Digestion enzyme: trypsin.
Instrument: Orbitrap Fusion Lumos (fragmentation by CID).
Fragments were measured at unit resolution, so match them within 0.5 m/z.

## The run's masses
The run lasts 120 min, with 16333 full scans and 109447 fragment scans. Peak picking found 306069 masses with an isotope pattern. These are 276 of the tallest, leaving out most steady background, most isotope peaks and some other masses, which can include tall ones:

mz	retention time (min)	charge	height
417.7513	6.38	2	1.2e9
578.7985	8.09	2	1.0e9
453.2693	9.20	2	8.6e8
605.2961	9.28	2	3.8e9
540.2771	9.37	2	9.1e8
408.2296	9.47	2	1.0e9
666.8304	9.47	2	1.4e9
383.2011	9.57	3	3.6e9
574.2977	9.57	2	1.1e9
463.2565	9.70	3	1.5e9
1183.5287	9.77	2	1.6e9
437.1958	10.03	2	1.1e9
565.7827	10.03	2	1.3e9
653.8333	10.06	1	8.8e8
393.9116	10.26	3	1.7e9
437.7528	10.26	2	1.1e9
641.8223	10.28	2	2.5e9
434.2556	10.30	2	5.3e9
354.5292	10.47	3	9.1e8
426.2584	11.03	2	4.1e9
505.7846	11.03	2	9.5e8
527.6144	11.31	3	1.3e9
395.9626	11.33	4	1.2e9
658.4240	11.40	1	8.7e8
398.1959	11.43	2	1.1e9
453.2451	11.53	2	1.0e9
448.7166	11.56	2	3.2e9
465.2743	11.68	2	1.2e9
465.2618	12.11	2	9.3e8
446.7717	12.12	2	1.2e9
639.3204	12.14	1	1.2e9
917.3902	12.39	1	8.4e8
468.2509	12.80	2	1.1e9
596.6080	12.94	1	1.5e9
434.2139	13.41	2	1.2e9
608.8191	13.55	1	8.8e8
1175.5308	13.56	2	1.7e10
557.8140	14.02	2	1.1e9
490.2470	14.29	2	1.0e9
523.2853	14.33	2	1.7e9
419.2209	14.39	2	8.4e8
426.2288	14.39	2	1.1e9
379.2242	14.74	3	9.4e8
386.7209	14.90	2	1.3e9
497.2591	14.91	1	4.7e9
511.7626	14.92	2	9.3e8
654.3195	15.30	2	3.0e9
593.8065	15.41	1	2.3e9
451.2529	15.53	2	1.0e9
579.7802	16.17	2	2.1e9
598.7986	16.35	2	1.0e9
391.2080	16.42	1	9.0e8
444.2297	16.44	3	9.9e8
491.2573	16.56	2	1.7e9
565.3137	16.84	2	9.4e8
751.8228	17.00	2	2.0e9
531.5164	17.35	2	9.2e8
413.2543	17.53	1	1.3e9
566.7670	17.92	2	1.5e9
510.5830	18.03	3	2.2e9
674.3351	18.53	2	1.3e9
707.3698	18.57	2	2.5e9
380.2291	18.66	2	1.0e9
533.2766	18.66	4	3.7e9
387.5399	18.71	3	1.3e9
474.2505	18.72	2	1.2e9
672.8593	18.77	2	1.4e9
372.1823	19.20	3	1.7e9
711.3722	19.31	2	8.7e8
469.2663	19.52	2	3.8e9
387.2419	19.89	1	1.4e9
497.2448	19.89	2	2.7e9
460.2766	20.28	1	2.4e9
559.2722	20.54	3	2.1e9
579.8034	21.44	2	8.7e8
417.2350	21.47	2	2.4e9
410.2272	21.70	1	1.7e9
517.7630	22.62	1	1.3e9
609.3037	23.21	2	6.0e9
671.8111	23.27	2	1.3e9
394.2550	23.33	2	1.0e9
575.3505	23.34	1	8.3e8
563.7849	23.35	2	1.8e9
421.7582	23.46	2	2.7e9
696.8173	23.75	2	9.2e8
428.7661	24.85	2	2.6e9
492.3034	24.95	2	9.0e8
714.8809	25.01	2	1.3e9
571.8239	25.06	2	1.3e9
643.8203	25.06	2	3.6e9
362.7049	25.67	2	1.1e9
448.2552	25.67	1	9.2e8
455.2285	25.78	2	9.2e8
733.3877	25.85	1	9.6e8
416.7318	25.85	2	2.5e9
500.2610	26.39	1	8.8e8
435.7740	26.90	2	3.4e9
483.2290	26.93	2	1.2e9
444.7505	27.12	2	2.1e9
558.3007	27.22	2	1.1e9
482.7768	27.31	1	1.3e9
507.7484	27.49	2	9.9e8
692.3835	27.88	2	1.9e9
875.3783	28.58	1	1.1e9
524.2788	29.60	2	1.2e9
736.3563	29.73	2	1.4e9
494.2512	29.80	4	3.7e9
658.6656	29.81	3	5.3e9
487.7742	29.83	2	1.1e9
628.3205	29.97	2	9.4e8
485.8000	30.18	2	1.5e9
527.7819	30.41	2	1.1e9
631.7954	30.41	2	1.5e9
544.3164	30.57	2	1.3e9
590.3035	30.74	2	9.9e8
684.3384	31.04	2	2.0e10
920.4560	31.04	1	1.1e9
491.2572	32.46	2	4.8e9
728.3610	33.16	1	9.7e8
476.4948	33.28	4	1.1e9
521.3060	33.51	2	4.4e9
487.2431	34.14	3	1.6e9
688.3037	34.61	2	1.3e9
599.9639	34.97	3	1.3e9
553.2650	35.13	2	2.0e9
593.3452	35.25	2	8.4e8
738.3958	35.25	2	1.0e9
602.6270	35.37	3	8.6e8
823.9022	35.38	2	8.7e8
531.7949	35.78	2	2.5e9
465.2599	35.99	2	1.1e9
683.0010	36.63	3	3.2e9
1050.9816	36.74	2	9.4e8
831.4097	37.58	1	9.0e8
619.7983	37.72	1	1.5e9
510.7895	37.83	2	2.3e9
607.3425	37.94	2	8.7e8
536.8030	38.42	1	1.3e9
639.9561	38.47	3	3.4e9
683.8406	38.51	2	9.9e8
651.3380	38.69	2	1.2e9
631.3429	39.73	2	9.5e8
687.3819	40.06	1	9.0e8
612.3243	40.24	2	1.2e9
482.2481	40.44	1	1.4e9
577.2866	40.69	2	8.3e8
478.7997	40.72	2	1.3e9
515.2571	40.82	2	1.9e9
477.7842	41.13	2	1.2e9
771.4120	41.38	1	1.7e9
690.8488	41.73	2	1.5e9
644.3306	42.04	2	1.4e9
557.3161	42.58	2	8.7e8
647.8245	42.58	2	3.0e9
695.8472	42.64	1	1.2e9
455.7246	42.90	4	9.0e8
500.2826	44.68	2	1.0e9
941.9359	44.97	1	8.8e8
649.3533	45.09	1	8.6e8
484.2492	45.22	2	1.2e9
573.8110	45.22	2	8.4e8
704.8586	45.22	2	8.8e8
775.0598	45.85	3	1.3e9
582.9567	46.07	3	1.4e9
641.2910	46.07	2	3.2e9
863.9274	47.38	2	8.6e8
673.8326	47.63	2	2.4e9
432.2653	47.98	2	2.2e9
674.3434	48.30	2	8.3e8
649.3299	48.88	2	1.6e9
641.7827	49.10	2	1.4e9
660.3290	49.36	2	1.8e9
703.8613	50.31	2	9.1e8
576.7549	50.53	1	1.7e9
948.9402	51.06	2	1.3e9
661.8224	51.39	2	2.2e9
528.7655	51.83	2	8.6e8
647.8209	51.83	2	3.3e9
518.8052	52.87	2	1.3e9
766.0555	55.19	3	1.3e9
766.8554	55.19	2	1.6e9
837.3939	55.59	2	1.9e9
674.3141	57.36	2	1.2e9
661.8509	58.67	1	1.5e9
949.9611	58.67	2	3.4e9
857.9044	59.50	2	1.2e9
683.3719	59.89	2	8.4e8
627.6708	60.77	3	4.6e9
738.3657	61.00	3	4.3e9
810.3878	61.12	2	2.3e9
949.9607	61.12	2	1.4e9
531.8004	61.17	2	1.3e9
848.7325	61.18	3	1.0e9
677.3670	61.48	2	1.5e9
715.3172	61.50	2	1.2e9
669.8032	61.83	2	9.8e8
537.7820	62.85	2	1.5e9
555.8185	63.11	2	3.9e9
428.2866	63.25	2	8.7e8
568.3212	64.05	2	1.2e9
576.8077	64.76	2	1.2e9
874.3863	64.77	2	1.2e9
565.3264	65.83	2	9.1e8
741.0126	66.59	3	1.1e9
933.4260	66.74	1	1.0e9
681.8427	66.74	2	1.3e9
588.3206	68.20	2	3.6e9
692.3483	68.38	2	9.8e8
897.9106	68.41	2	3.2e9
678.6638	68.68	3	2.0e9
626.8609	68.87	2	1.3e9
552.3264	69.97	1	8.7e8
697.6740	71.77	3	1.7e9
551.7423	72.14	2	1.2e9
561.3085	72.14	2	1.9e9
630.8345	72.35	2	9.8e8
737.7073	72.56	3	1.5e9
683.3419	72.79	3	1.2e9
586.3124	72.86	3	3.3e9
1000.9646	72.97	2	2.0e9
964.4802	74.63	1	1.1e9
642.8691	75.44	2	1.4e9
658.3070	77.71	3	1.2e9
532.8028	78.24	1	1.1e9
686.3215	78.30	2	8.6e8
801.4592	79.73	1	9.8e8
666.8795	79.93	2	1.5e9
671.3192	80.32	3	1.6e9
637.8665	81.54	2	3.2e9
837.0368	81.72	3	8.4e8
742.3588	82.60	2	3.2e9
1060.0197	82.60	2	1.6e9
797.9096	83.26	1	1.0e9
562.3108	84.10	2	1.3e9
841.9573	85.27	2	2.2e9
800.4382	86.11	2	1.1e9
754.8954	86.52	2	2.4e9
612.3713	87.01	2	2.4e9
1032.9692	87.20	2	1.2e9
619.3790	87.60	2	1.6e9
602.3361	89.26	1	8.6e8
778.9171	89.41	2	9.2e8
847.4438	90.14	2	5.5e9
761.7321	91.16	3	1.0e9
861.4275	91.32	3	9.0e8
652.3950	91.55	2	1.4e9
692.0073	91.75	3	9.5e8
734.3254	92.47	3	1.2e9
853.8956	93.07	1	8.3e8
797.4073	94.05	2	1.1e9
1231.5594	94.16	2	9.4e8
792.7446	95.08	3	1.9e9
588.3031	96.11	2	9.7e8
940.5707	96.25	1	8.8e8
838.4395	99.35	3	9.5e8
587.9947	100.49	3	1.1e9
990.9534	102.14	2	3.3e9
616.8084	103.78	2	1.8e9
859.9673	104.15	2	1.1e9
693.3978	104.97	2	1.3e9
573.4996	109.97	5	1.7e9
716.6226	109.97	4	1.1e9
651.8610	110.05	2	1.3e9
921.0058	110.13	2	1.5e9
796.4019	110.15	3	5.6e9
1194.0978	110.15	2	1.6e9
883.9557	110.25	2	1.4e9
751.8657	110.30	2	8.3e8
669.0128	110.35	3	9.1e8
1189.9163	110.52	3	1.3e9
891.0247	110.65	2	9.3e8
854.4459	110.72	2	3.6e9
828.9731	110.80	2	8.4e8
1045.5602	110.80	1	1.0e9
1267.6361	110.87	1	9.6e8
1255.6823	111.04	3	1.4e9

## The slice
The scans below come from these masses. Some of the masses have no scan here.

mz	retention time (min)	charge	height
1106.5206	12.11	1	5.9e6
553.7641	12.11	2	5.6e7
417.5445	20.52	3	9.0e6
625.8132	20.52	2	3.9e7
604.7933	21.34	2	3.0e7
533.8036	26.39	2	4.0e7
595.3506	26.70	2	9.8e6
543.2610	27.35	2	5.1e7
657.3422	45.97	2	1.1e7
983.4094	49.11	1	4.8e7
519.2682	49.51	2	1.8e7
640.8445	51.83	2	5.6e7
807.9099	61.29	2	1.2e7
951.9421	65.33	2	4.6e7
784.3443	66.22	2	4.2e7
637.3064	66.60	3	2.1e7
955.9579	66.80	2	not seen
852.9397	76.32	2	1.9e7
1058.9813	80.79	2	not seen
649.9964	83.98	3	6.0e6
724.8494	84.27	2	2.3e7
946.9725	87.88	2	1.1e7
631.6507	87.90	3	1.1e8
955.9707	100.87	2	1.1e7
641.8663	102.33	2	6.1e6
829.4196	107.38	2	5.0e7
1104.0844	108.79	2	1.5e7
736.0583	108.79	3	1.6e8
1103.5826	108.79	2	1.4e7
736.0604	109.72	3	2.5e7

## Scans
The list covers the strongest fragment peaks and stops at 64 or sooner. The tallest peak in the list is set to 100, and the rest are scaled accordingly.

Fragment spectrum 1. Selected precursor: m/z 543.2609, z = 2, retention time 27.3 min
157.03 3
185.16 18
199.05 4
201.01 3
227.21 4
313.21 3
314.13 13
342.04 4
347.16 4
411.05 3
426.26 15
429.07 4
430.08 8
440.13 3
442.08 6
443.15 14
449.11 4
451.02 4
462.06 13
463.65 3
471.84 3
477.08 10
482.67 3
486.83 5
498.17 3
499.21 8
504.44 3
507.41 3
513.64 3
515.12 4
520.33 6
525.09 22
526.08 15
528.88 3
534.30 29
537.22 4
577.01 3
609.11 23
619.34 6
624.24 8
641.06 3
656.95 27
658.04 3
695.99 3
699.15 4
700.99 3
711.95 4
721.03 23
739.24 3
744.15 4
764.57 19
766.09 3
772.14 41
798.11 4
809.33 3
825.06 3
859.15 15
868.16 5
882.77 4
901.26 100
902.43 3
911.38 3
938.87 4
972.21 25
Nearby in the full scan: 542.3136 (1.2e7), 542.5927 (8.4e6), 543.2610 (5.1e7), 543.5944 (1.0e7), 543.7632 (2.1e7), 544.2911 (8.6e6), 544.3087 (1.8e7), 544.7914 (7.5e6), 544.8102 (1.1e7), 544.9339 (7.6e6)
Sequence: IAEYFDEAK - 99%
Annotation:
- y3, 347.16
- y4, 462.06
- y5, 609.11
- y6, 772.14
- y7, 901.26
- y8, 972.21
- b2, 185.16
- b3, 314.13
- b4, 477.08
- b5, 624.24
- b6, 739.24
- b7, 868.16
- y2-NH3, 201.01
- b6-H2O, 721.03
- a2, 157.03
- prec-H2O^2, 534.30
- y7 13C, 902.43

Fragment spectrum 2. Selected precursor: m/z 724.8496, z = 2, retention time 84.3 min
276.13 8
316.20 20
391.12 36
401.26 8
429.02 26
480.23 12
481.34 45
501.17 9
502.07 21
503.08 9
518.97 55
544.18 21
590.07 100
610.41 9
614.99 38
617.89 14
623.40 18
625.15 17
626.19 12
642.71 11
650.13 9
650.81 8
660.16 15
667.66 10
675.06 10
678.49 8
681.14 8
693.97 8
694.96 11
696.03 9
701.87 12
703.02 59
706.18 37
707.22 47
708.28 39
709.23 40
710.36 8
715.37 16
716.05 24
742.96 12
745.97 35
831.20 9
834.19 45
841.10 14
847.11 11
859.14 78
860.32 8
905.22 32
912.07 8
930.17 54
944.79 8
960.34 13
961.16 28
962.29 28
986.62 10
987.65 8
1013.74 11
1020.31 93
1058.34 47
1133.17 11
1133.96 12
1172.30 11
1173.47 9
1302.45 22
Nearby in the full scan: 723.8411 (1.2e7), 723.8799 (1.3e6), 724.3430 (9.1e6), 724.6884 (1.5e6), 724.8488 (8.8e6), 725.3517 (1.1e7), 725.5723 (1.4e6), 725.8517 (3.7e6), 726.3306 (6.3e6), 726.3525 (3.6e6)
Sequence: SDLIDAMLAQDEK - 99%
Annotation:
- y2, 276.13
- y3, 391.12
- y4, 518.97
- y5, 590.07
- y6, 703.02
- y7, 834.19
- y8, 905.22
- y9, 1020.31
- y10, 1133.17
- y12^2, 681.14
- b4, 429.02
- b5, 544.18
- b6, 614.99
- b7, 745.97
- b8, 859.14
- b9, 930.17
- b10, 1058.34
- b12, 1302.45
- b8-H2O, 841.10
- a4, 401.26
- b8 13C, 860.32

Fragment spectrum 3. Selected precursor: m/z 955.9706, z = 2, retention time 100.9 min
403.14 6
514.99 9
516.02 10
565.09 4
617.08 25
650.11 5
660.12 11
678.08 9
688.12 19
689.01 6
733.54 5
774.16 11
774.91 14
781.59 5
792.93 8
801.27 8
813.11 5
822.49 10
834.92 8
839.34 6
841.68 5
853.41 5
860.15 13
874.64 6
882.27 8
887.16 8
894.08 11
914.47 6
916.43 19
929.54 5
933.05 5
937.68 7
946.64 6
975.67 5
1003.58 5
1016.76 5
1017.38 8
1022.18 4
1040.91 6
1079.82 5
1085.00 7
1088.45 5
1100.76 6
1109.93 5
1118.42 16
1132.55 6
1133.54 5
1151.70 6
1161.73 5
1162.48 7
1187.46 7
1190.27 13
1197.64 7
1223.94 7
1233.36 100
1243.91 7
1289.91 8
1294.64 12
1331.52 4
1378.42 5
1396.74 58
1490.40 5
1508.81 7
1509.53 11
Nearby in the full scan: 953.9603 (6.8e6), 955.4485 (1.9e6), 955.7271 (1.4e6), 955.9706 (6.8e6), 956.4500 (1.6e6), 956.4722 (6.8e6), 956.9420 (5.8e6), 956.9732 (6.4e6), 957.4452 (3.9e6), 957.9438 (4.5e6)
Sequence: SDGAALYDTTDLATLVER - 99%
Annotation:
- y3, 403.14
- y4, 516.02
- y5, 617.08
- y6, 688.12
- y7, 801.27
- y8, 916.43
- y9, 1017.38
- y10, 1118.42
- y11, 1233.36
- y13, 1509.53
- b6, 514.99
- b7, 678.08
- b8, 792.93
- b9, 894.08
- y12-H2O, 1378.42
- b7-H2O, 660.12
- b15-H2O, 1490.40
- a7, 650.11
- y6 13C, 689.01

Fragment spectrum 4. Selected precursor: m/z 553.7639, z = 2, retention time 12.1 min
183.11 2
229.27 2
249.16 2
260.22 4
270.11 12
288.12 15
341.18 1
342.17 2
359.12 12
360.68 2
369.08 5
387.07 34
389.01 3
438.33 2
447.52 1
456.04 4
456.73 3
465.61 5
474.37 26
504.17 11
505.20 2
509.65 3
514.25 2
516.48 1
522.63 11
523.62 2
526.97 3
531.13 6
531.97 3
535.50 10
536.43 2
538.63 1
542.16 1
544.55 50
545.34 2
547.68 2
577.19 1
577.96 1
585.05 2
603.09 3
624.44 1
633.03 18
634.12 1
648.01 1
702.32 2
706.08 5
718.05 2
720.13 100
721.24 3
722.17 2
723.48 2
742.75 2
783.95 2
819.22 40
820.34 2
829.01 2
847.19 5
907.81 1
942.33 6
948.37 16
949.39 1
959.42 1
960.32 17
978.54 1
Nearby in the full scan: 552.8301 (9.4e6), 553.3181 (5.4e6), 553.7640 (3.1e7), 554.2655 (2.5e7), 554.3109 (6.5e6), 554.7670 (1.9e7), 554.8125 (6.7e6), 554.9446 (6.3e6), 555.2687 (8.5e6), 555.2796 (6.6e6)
Sequence: GTEVSEDEIK - 99%
Annotation:
- y3, 389.01
- y4, 504.17
- y5, 633.03
- y6, 720.13
- y7, 819.22
- y8, 948.37
- b3, 288.12
- b4, 387.07
- b6, 603.09
- b8, 847.19
- b9, 960.32
- y6-H2O, 702.32
- b3-H2O, 270.11
- b4-H2O, 369.08
- b5-H2O, 456.04
- b6-H2O, 585.05
- b9-H2O, 942.33
- a4, 359.12
- b5 or y8^2, 474.37
- prec-H2O^2, 544.55
- y4 13C, 505.20
- y5 13C, 634.12
- y6 13C, 721.24
- y7 13C, 820.34
- y8 13C, 949.39

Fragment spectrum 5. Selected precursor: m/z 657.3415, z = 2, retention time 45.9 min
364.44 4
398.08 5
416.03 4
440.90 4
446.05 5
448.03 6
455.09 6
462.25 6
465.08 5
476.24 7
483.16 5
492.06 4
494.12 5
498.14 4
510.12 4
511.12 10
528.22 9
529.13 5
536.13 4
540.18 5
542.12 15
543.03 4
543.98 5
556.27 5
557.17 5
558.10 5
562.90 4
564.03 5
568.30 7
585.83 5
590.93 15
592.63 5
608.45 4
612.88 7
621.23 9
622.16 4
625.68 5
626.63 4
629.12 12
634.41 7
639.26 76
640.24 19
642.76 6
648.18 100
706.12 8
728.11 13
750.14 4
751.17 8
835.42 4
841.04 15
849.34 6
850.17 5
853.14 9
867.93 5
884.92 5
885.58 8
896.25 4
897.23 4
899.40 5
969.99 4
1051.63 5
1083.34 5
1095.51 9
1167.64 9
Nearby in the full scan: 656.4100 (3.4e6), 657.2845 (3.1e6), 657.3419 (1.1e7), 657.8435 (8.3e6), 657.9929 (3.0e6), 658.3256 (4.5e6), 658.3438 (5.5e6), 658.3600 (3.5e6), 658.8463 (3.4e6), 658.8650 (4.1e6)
Sequence: ETLELHELMAK - 99%
Annotation:
- y4, 462.25
- y5, 590.93
- y6, 728.11
- y7, 841.04
- y9, 1083.34
- y9^2, 542.12
- b4-H2O, 455.09
- prec-H2O^2, 648.18

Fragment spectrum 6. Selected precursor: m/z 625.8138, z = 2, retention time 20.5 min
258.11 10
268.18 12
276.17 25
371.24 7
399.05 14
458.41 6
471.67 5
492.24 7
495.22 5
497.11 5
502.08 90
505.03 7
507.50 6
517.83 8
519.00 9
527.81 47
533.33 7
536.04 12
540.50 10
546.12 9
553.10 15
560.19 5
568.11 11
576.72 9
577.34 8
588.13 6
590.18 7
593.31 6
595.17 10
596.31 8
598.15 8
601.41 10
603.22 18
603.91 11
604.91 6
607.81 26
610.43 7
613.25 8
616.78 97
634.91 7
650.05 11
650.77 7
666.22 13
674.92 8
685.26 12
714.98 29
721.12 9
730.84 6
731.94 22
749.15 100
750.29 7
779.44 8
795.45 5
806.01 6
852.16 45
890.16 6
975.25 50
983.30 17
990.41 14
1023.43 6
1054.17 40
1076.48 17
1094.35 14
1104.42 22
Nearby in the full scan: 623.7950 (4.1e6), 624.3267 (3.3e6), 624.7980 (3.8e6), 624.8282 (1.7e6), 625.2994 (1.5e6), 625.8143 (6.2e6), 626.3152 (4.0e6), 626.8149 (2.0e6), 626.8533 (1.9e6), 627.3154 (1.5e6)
Sequence: PVAMHNVPEEK - 99%
Annotation:
- y2, 276.17
- y4, 502.08
- y6, 714.98
- y7, 852.16
- y8, 983.30
- y8^2, 492.24
- y9, 1054.17
- y9^2, 527.81
- b4, 399.05
- b5, 536.04
- b6, 650.05
- b7, 749.15
- b9, 975.25
- b10, 1104.42
- prec-H2O^2, 616.78
- b7 13C, 750.29

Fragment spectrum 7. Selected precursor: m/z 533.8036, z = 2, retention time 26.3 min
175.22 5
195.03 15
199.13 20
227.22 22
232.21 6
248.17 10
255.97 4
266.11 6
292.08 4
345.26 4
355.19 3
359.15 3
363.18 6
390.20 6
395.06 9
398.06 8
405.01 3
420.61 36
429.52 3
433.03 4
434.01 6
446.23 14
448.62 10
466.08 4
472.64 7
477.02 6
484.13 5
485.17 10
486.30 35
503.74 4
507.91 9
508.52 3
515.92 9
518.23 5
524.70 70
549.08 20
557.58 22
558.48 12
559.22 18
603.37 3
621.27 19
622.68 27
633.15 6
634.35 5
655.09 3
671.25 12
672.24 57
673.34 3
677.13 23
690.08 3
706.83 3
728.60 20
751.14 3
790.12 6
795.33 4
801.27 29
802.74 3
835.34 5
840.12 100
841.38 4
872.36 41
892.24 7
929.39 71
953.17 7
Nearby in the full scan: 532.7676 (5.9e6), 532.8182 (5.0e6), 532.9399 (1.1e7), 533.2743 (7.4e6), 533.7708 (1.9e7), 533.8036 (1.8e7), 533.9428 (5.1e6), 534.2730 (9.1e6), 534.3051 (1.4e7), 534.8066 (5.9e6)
Sequence: HGAELLSIAR - 99%
Annotation:
- y3, 359.15
- y4, 446.23
- y5, 559.22
- y6, 672.24
- y7, 801.27
- y8, 872.36
- y9, 929.39
- b2, 195.03
- b3, 266.11
- b4, 395.06
- b5, 507.91
- b6, 621.27
- b9, 892.24
- b3-H2O, 248.17
- b7-H2O, 690.08
- prec-H2O^2, 524.70
- y6 13C, 673.34

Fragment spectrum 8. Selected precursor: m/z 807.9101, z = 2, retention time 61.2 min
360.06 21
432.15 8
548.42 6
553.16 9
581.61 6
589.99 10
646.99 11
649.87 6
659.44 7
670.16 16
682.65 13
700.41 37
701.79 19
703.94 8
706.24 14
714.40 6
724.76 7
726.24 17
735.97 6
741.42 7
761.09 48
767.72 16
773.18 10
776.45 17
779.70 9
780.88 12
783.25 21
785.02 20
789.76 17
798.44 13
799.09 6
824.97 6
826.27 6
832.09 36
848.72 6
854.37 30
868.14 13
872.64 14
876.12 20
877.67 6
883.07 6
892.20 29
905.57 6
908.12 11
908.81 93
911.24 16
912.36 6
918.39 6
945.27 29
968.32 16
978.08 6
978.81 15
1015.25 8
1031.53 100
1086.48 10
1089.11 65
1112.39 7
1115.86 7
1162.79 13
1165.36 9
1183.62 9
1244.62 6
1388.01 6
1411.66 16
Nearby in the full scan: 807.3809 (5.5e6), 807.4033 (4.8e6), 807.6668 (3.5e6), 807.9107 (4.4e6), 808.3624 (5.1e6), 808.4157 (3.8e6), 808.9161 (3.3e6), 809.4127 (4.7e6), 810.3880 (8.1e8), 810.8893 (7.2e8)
Sequence: AAVEEGIIAGGGSAYIH - 99%
Annotation:
- y3, 432.15
- y5, 589.99
- y6, 646.99
- y7, 703.94
- y8, 761.09
- y9, 832.09
- y10, 945.27
- y13, 1244.62
- b7, 670.16
- b8, 783.25
- b9, 854.37
- b10, 911.24
- b11, 968.32
- b13, 1112.39
- b14, 1183.62
- b14-H2O, 1165.36
- a9, 826.27
- b10 13C, 912.36

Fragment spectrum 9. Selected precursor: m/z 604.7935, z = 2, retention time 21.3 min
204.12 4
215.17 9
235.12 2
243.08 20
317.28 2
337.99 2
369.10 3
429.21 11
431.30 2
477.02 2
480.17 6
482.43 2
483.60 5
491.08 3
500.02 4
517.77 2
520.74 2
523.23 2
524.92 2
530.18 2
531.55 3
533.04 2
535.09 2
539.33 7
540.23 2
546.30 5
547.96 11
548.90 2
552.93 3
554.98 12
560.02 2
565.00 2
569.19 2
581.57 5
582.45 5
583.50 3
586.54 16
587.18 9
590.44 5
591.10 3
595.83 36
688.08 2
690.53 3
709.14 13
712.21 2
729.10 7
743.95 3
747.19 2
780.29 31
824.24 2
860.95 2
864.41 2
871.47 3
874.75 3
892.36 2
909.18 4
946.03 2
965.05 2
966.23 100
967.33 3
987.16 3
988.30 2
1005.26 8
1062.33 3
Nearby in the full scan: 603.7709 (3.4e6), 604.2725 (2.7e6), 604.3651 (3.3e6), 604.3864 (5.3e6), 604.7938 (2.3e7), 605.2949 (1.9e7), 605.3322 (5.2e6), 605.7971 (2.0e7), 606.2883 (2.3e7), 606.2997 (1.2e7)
Sequence: LEGEANDYLGK - 99%
Annotation:
- y2, 204.12
- y4, 480.17
- y6, 709.14
- y7, 780.29
- y8, 909.18
- y9, 966.23
- y9^2, 483.60
- y10^2, 547.96
- b2, 243.08
- b4, 429.21
- b5, 500.02
- b7, 729.10
- b9, 1005.26
- b10, 1062.33
- b9-H2O, 987.16
- a2, 215.17
- prec-H2O^2, 595.83
- y9 13C, 967.33

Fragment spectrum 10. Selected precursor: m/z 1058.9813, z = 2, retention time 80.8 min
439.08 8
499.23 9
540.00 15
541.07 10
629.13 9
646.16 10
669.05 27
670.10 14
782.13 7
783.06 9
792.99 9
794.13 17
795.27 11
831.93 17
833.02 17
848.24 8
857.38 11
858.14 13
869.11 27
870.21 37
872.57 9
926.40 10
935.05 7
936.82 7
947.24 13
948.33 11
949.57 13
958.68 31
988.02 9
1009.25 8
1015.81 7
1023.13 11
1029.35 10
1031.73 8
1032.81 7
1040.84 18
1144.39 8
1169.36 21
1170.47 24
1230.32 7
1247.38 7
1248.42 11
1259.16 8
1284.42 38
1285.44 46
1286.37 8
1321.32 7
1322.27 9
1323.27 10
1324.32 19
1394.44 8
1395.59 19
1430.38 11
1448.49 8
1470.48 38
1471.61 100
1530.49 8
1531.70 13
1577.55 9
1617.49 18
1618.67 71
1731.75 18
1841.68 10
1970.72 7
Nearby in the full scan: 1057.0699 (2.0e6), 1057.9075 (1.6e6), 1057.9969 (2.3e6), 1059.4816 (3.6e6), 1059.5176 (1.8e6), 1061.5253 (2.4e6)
Sequence: AEGQLFWDDGQ(+0.98)SIETYEK - 75%; AEGQLFWDDGQSIETYEK via the M+1 peak - 10%
The 1 Da shift has two readings: isotope or deamidation.
Annotation for the first candidate:
- y3, 439.08
- y4, 540.00
- y5, 669.05
- y6, 782.13
- y7, 869.11
- y10, 1170.47
- y11, 1285.44
- y12, 1471.61
- y13, 1618.67
- y14, 1731.75
- y16^2, 958.68
- b5, 499.23
- b6, 646.16
- b8, 947.24
- b11, 1248.42
- b13, 1448.49
- b14, 1577.55
- b16, 1841.68
- b17, 1970.72
- y14-H2O^2, 857.38
- b6-NH3, 629.13
- b11-H2O, 1230.32
- b13-H2O, 1430.38
- y5 13C, 670.10
- y11 13C, 1286.37

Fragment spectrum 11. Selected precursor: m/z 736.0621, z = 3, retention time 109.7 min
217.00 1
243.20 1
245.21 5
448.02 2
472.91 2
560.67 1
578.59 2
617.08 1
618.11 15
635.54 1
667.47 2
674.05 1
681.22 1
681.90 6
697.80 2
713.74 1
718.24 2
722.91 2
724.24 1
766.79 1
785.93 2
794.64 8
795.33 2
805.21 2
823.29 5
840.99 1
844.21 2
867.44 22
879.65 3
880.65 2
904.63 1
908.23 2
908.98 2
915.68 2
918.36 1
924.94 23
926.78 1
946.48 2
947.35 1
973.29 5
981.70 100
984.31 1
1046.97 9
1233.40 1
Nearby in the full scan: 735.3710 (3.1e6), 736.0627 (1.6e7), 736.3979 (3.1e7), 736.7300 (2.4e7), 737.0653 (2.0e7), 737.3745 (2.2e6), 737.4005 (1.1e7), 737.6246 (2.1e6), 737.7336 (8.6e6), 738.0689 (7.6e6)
Sequence: IEAGIIHVGDEVEILGLGEDK - 90%
Annotation:
- y4, 448.02
- y6, 618.11
- y8, 844.21
- y20^2, 1046.97
- b13^2, 681.90
- b15^2, 794.64
- b16^2, 823.29
- b17^2, 879.65
- b18^2, 908.23
- b15-H2O^2, 785.93

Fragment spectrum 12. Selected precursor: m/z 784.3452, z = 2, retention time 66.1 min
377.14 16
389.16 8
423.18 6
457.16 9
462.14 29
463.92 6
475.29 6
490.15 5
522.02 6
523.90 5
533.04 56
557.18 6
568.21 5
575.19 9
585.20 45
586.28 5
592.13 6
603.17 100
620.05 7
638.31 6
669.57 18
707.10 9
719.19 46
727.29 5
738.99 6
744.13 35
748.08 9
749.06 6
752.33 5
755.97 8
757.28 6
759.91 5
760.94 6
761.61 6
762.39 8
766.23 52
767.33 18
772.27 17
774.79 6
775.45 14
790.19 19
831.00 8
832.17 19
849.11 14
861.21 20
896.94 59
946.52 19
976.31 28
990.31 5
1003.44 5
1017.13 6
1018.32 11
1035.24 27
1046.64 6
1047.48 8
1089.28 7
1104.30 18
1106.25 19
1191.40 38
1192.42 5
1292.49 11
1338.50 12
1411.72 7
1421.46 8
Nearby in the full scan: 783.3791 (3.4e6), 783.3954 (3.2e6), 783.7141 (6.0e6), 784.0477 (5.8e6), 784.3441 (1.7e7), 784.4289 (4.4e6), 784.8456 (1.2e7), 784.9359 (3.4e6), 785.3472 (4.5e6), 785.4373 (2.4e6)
Sequence: NDFSQDAAWAWEK - 99%
Annotation:
- y3, 462.14
- y4, 533.04
- y5, 719.19
- y6, 790.19
- y7, 861.21
- y8, 976.31
- y9, 1104.30
- y10, 1191.40
- y11, 1338.50
- y11^2, 669.57
- y12^2, 727.29
- b3, 377.14
- b4, 463.92
- b5, 592.13
- b6, 707.10
- b8, 849.11
- b9, 1035.24
- b10, 1106.25
- b11, 1292.49
- b12, 1421.46
- y6-H2O, 772.27
- b5-NH3, 575.19
- b8-NH3, 832.17
- b9-H2O, 1017.13
- b9-NH3, 1018.32
- b10-NH3, 1089.28
- prec-H2O^2, 775.45
- y10 13C, 1192.42

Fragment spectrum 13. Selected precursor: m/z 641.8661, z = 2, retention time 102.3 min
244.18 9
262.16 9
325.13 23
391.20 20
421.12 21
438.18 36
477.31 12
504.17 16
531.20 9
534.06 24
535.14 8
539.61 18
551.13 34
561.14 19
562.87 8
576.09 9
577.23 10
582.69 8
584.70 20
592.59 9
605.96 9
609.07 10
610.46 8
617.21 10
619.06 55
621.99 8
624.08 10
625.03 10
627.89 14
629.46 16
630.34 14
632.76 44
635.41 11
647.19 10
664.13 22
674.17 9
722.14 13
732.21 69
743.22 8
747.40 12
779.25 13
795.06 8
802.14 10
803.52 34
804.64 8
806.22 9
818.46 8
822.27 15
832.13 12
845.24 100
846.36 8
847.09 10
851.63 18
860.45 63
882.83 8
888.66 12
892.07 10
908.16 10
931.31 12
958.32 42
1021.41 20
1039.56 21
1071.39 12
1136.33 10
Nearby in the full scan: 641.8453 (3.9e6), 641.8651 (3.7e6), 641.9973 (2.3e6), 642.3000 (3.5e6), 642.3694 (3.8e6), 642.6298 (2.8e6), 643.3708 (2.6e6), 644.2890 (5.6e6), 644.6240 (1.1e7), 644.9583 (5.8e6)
Sequence: NPLLLLDEIDK - 99%
Annotation:
- y4, 504.17
- y5, 619.06
- y6, 732.21
- y7, 845.24
- y8, 958.32
- y9, 1071.39
- y10^2, 584.70
- b3, 325.13
- b4, 438.18
- b5, 551.13
- b6, 664.13
- b7, 779.25
- b9, 1021.41
- b10, 1136.33
- b4-NH3, 421.12
- b5-NH3, 534.06
- b6-NH3, 647.19
- prec-H2O^2, 632.76
- b5-NH3 13C, 535.14
- y7 13C, 846.36

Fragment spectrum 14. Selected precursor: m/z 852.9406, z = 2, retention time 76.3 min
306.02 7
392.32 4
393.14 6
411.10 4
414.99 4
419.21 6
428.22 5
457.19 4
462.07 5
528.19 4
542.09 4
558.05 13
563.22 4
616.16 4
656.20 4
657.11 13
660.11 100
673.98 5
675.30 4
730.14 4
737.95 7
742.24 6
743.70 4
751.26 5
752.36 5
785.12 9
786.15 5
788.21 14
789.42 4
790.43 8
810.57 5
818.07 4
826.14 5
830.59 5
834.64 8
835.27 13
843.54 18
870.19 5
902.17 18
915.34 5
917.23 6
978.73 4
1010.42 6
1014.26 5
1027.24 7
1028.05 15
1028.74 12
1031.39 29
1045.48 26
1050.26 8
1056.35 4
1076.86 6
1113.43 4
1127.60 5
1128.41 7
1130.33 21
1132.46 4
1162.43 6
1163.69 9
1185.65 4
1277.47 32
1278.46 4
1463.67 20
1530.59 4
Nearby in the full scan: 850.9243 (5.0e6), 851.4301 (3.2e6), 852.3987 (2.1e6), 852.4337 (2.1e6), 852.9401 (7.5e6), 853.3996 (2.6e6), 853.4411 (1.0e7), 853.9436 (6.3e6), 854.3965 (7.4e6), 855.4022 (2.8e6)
Sequence: QISVFVENQPGSLMR - 99%
Annotation:
- y2, 306.02
- y3, 419.21
- y5, 563.22
- y6, 660.11
- y7, 788.21
- y8, 902.17
- y9, 1031.39
- y10, 1130.33
- y11, 1277.47
- y13, 1463.67
- b4, 428.22
- b8, 917.23
- b9, 1045.48
- b14, 1530.59
- y9-NH3, 1014.26
- y10-NH3, 1113.43
- b4-NH3, 411.10
- b5-NH3, 558.05
- b6-H2O, 656.20
- b6-NH3, 657.11
- b7-H2O, 785.12
- b9-H2O, 1027.24
- prec-H2O^2, 843.54
- y11 13C, 1278.46

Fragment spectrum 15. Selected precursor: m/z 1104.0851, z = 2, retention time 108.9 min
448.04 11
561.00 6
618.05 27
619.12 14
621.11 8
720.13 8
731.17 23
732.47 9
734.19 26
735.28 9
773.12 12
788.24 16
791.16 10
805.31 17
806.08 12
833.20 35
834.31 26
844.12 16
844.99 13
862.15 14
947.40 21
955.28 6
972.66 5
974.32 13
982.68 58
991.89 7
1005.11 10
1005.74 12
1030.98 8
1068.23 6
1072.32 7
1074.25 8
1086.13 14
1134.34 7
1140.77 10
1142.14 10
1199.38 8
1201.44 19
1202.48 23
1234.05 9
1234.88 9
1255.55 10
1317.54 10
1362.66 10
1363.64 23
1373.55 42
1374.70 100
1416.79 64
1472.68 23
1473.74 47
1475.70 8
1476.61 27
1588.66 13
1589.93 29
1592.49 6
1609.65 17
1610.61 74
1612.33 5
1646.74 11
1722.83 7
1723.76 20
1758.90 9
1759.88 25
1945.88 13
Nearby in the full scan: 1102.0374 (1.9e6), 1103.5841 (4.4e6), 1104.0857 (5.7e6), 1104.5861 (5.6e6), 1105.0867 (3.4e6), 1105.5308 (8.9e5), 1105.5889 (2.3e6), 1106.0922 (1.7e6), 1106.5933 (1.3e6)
Sequence: IEAGIIHVGDEVEILGLGEDK via the M+1 peak - 99%
Annotation:
- y4, 448.04
- y5, 561.00
- y6, 618.05
- y7, 731.17
- y8, 844.12
- y10, 1072.32
- y11, 1201.44
- y13, 1373.55
- y14, 1472.68
- y15, 1609.65
- y16, 1722.83
- y19^2, 982.68
- b7, 734.19
- b8, 833.20
- b10, 1005.11
- b11, 1134.34
- b13, 1362.66
- b14, 1475.70
- b15, 1588.66
- b17, 1758.90
- y9-H2O, 955.28
- y15-NH3, 1592.49
- y19-H2O, 1945.88
- a8 or y15^2, 805.31
- y16^2 or a9, 862.15
- y6 13C, 619.12
- b7 13C, 735.28

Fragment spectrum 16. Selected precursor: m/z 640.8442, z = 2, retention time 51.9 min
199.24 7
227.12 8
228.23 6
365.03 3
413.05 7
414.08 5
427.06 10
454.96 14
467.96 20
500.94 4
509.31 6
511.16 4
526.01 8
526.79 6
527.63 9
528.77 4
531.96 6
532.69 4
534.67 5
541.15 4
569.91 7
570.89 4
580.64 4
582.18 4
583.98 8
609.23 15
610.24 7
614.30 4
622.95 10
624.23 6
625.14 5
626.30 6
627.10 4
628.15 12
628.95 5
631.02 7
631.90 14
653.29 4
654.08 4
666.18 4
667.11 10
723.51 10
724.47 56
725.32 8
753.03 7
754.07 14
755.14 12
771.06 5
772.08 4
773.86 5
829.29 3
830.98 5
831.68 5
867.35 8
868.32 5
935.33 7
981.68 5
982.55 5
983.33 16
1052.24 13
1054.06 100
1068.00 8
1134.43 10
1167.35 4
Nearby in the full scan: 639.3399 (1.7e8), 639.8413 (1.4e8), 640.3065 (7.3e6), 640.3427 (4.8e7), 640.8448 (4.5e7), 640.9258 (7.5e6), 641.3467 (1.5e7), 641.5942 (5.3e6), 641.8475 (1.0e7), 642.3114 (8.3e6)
Sequence: unassigned

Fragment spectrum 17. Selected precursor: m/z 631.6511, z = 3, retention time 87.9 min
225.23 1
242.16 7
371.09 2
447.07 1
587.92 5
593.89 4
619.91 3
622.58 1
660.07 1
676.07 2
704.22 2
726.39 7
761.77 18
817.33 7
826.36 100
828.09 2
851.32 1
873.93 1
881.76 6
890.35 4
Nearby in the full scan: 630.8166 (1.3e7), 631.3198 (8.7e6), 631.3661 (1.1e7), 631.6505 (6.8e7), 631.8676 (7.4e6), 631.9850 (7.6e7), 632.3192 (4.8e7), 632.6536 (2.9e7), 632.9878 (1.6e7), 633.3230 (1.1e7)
Sequence: LQEATDALEAFGSLYHK - 99%
Annotation:
- y13^2, 726.39
- y14^2, 761.77
- y15^2, 826.36
- y16^2, 890.35
- y16^3, 593.89
- b2, 242.16
- y15-H2O^2, 817.33

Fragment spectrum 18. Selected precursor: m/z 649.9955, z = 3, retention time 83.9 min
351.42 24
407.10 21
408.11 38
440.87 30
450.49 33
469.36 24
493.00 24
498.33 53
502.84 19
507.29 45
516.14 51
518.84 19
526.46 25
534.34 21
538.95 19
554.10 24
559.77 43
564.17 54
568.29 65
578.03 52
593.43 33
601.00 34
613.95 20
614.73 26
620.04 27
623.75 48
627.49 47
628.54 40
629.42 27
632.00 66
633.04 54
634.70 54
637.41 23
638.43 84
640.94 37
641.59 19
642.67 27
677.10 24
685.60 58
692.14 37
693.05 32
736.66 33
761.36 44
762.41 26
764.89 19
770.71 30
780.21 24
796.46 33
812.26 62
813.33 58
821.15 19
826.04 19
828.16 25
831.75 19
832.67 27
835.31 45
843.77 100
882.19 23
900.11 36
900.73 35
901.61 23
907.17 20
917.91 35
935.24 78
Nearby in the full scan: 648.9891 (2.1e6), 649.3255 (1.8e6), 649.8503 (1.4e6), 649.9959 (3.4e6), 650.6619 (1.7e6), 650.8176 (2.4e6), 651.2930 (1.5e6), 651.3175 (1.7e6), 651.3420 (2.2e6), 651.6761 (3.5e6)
Sequence: WRPEMISLNENGIGGFK - 99%
Annotation:
- y4, 408.11
- y6, 578.03
- y7, 692.14
- y8, 821.15
- y9, 935.24
- y11^2, 568.29
- b6^2, 407.10
- b7, 900.11
- b8^2, 507.29
- b9^2, 564.17
- b11^2, 685.60
- b13^2, 770.71
- b15^2, 828.16
- b7-H2O, 882.19

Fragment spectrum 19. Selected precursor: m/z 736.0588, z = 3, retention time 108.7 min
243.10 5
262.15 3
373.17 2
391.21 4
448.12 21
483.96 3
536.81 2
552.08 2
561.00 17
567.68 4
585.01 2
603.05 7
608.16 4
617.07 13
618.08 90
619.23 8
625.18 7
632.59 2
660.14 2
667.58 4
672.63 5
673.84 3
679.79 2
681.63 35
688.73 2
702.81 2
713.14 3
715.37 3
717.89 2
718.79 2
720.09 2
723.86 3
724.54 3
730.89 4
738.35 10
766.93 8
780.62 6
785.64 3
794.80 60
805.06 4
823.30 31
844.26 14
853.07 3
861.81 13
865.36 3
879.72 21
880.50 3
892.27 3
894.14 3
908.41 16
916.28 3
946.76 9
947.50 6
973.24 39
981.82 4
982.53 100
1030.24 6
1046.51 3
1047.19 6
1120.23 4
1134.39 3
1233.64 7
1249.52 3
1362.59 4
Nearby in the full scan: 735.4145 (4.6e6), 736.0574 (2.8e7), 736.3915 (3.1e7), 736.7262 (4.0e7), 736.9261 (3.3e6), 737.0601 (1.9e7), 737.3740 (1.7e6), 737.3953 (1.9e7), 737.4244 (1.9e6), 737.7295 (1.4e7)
Same precursor as scan 11. Shared peaks include that scan's b13^2, b15^2, b16^2, b17^2, b18^2, y4, y6 and y8.
Sequence: IEAGIIHVGDEVEILGLGEDK - 99%
Annotation:
- y2, 262.15
- y4, 448.12
- y5, 561.00
- y6, 618.08
- y8, 844.26
- y9, 973.24
- y10^2, 536.81
- y16^2, 861.81
- y18^2, 946.76
- y19^2, 982.53
- b5, 483.96
- b11, 1134.39
- b11^2, 567.68
- b12, 1233.64
- b12^2, 617.07
- b13, 1362.59
- b13^2, 681.63
- b14^2, 738.35
- b15^2, 794.80
- b16^2, 823.30
- b17^2, 879.72
- b18^2, 908.41
- y7-H2O, 713.14
- y6 13C, 619.23

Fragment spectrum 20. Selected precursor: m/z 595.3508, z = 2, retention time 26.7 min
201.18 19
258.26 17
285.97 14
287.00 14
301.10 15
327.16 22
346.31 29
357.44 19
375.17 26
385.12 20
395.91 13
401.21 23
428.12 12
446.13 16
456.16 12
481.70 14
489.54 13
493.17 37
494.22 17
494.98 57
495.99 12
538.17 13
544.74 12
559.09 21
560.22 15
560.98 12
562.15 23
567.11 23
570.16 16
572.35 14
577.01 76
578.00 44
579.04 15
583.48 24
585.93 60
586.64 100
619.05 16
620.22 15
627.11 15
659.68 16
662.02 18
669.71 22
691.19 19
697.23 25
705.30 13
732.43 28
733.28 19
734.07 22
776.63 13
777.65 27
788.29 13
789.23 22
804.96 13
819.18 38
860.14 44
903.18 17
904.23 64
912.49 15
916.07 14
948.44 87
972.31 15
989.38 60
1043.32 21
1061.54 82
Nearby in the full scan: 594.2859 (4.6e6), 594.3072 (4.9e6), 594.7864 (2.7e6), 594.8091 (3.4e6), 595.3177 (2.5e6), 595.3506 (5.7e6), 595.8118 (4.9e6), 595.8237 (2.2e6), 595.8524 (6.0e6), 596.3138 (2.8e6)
Sequence: KIENIVFQAK - 99%
Annotation:
- y3, 346.31
- y4, 493.17
- y6, 705.30
- y7, 819.18
- y8, 948.44
- y9, 1061.54
- b6, 697.23
- b8, 972.31
- prec-H2O^2, 586.64

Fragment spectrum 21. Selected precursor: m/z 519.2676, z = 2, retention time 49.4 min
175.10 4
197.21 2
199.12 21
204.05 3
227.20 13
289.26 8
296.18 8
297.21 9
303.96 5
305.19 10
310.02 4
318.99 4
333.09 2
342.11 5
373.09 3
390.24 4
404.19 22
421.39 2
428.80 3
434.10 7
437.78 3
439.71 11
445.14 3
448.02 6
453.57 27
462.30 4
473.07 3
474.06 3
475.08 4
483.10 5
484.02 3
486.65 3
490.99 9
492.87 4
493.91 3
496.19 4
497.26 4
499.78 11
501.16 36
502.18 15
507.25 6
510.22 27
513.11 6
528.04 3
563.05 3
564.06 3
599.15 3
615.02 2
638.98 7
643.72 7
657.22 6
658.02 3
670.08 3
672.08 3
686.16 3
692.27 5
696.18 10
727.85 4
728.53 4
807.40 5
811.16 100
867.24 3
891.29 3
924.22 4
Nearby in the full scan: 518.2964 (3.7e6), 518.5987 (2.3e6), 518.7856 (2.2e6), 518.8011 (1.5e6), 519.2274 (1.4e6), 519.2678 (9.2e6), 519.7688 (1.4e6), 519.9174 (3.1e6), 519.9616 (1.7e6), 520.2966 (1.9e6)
Sequence: LIDWAEYK - 99%
Annotation:
- y2, 310.02
- y5, 696.18
- y6, 811.16
- b2, 227.20
- b3, 342.11
- b5, 599.15
- b7, 891.29
- a2, 199.12

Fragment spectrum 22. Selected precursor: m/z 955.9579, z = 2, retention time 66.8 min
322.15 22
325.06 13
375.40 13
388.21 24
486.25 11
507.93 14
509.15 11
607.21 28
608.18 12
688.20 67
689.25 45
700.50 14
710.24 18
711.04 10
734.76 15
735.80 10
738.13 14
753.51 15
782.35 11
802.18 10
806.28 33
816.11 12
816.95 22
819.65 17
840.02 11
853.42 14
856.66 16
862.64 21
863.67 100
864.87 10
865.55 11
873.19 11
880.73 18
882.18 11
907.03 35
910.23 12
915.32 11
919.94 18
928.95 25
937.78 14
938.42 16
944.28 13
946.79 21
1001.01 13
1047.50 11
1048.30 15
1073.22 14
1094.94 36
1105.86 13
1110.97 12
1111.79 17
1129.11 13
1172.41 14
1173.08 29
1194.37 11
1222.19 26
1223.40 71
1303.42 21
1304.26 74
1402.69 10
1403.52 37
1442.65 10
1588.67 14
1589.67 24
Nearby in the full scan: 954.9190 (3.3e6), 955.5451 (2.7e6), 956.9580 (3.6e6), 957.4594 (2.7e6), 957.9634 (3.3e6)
Sequence: ALHWVMC(+125.05)GAQPTDTVR via the M+1 peak - 99%
Annotation:
- y6, 688.20
- y7, 816.11
- y9, 944.28
- y10, 1172.41
- y11, 1303.42
- y13, 1588.67
- y14^2, 863.67
- y15^2, 919.94
- b3, 322.15
- b4, 507.93
- b5, 607.21
- b6, 738.13
- b12-NH3, 1403.52
- a6, 710.24
- a7, 938.42
- y12 or b12-H2O, 1402.69
- b5 13C, 608.18

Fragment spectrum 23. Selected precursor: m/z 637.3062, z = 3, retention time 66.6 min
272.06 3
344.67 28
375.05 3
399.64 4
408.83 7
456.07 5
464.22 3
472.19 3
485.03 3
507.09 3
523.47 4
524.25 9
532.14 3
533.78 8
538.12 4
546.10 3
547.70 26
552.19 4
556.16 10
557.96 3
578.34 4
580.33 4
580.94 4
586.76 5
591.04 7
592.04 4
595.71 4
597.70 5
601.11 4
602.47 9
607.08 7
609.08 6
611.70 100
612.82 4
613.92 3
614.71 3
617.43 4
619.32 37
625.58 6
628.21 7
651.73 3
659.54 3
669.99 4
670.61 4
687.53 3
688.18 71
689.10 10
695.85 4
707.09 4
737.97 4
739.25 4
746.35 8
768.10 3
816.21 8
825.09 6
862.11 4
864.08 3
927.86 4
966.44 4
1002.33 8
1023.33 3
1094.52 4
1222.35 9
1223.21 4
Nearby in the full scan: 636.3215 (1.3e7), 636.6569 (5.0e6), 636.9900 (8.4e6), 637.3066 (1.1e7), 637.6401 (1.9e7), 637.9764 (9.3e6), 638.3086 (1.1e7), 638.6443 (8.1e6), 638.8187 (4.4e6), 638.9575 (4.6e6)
Sequence: ALHWVMC(+125.05)GAQPTDTVR - 99%
Annotation:
- y3, 375.05
- y5, 591.04
- y6, 688.18
- y6^2, 344.67
- y7, 816.21
- y10^2, 586.76
- b5, 607.08
- b8, 1023.33
- b9^2, 547.70
- b10, 1222.35
- b10^2, 611.70
- b10-H2O^2, 602.47
- y6 13C, 689.10
- b10 13C, 1223.21

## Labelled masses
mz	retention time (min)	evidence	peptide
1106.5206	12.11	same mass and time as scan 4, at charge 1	GTEVSEDEIK
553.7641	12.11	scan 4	GTEVSEDEIK
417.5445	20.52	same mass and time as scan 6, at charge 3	PVAMHNVPEEK
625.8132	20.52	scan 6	PVAMHNVPEEK
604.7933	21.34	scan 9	LEGEANDYLGK
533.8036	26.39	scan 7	HGAELLSIAR
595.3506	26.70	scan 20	KIENIVFQAK
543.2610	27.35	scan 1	IAEYFDEAK
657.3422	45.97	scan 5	ETLELHELMAK
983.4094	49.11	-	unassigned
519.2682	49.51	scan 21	LIDWAEYK
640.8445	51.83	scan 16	unassigned
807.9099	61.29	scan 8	AAVEEGIIAGGGSAYIH
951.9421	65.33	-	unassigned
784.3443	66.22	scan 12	NDFSQDAAWAWEK
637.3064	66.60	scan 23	ALHWVMC(+125.05)GAQPTDTVR
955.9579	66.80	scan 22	ALHWVMC(+125.05)GAQPTDTVR via the M+1 peak
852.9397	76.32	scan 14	QISVFVENQPGSLMR
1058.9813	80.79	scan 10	AEGQLFWDDGQ(+0.98)SIETYEK (uncertain)
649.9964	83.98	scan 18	WRPEMISLNENGIGGFK
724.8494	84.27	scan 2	SDLIDAMLAQDEK
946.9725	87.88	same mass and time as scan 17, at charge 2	LQEATDALEAFGSLYHK
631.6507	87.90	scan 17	LQEATDALEAFGSLYHK
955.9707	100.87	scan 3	SDGAALYDTTDLATLVER
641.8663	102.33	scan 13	NPLLLLDEIDK
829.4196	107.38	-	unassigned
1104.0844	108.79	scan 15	IEAGIIHVGDEVEILGLGEDK via the M+1 peak
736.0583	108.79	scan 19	IEAGIIHVGDEVEILGLGEDK
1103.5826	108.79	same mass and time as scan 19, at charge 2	IEAGIIHVGDEVEILGLGEDK
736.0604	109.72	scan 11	IEAGIIHVGDEVEILGLGEDK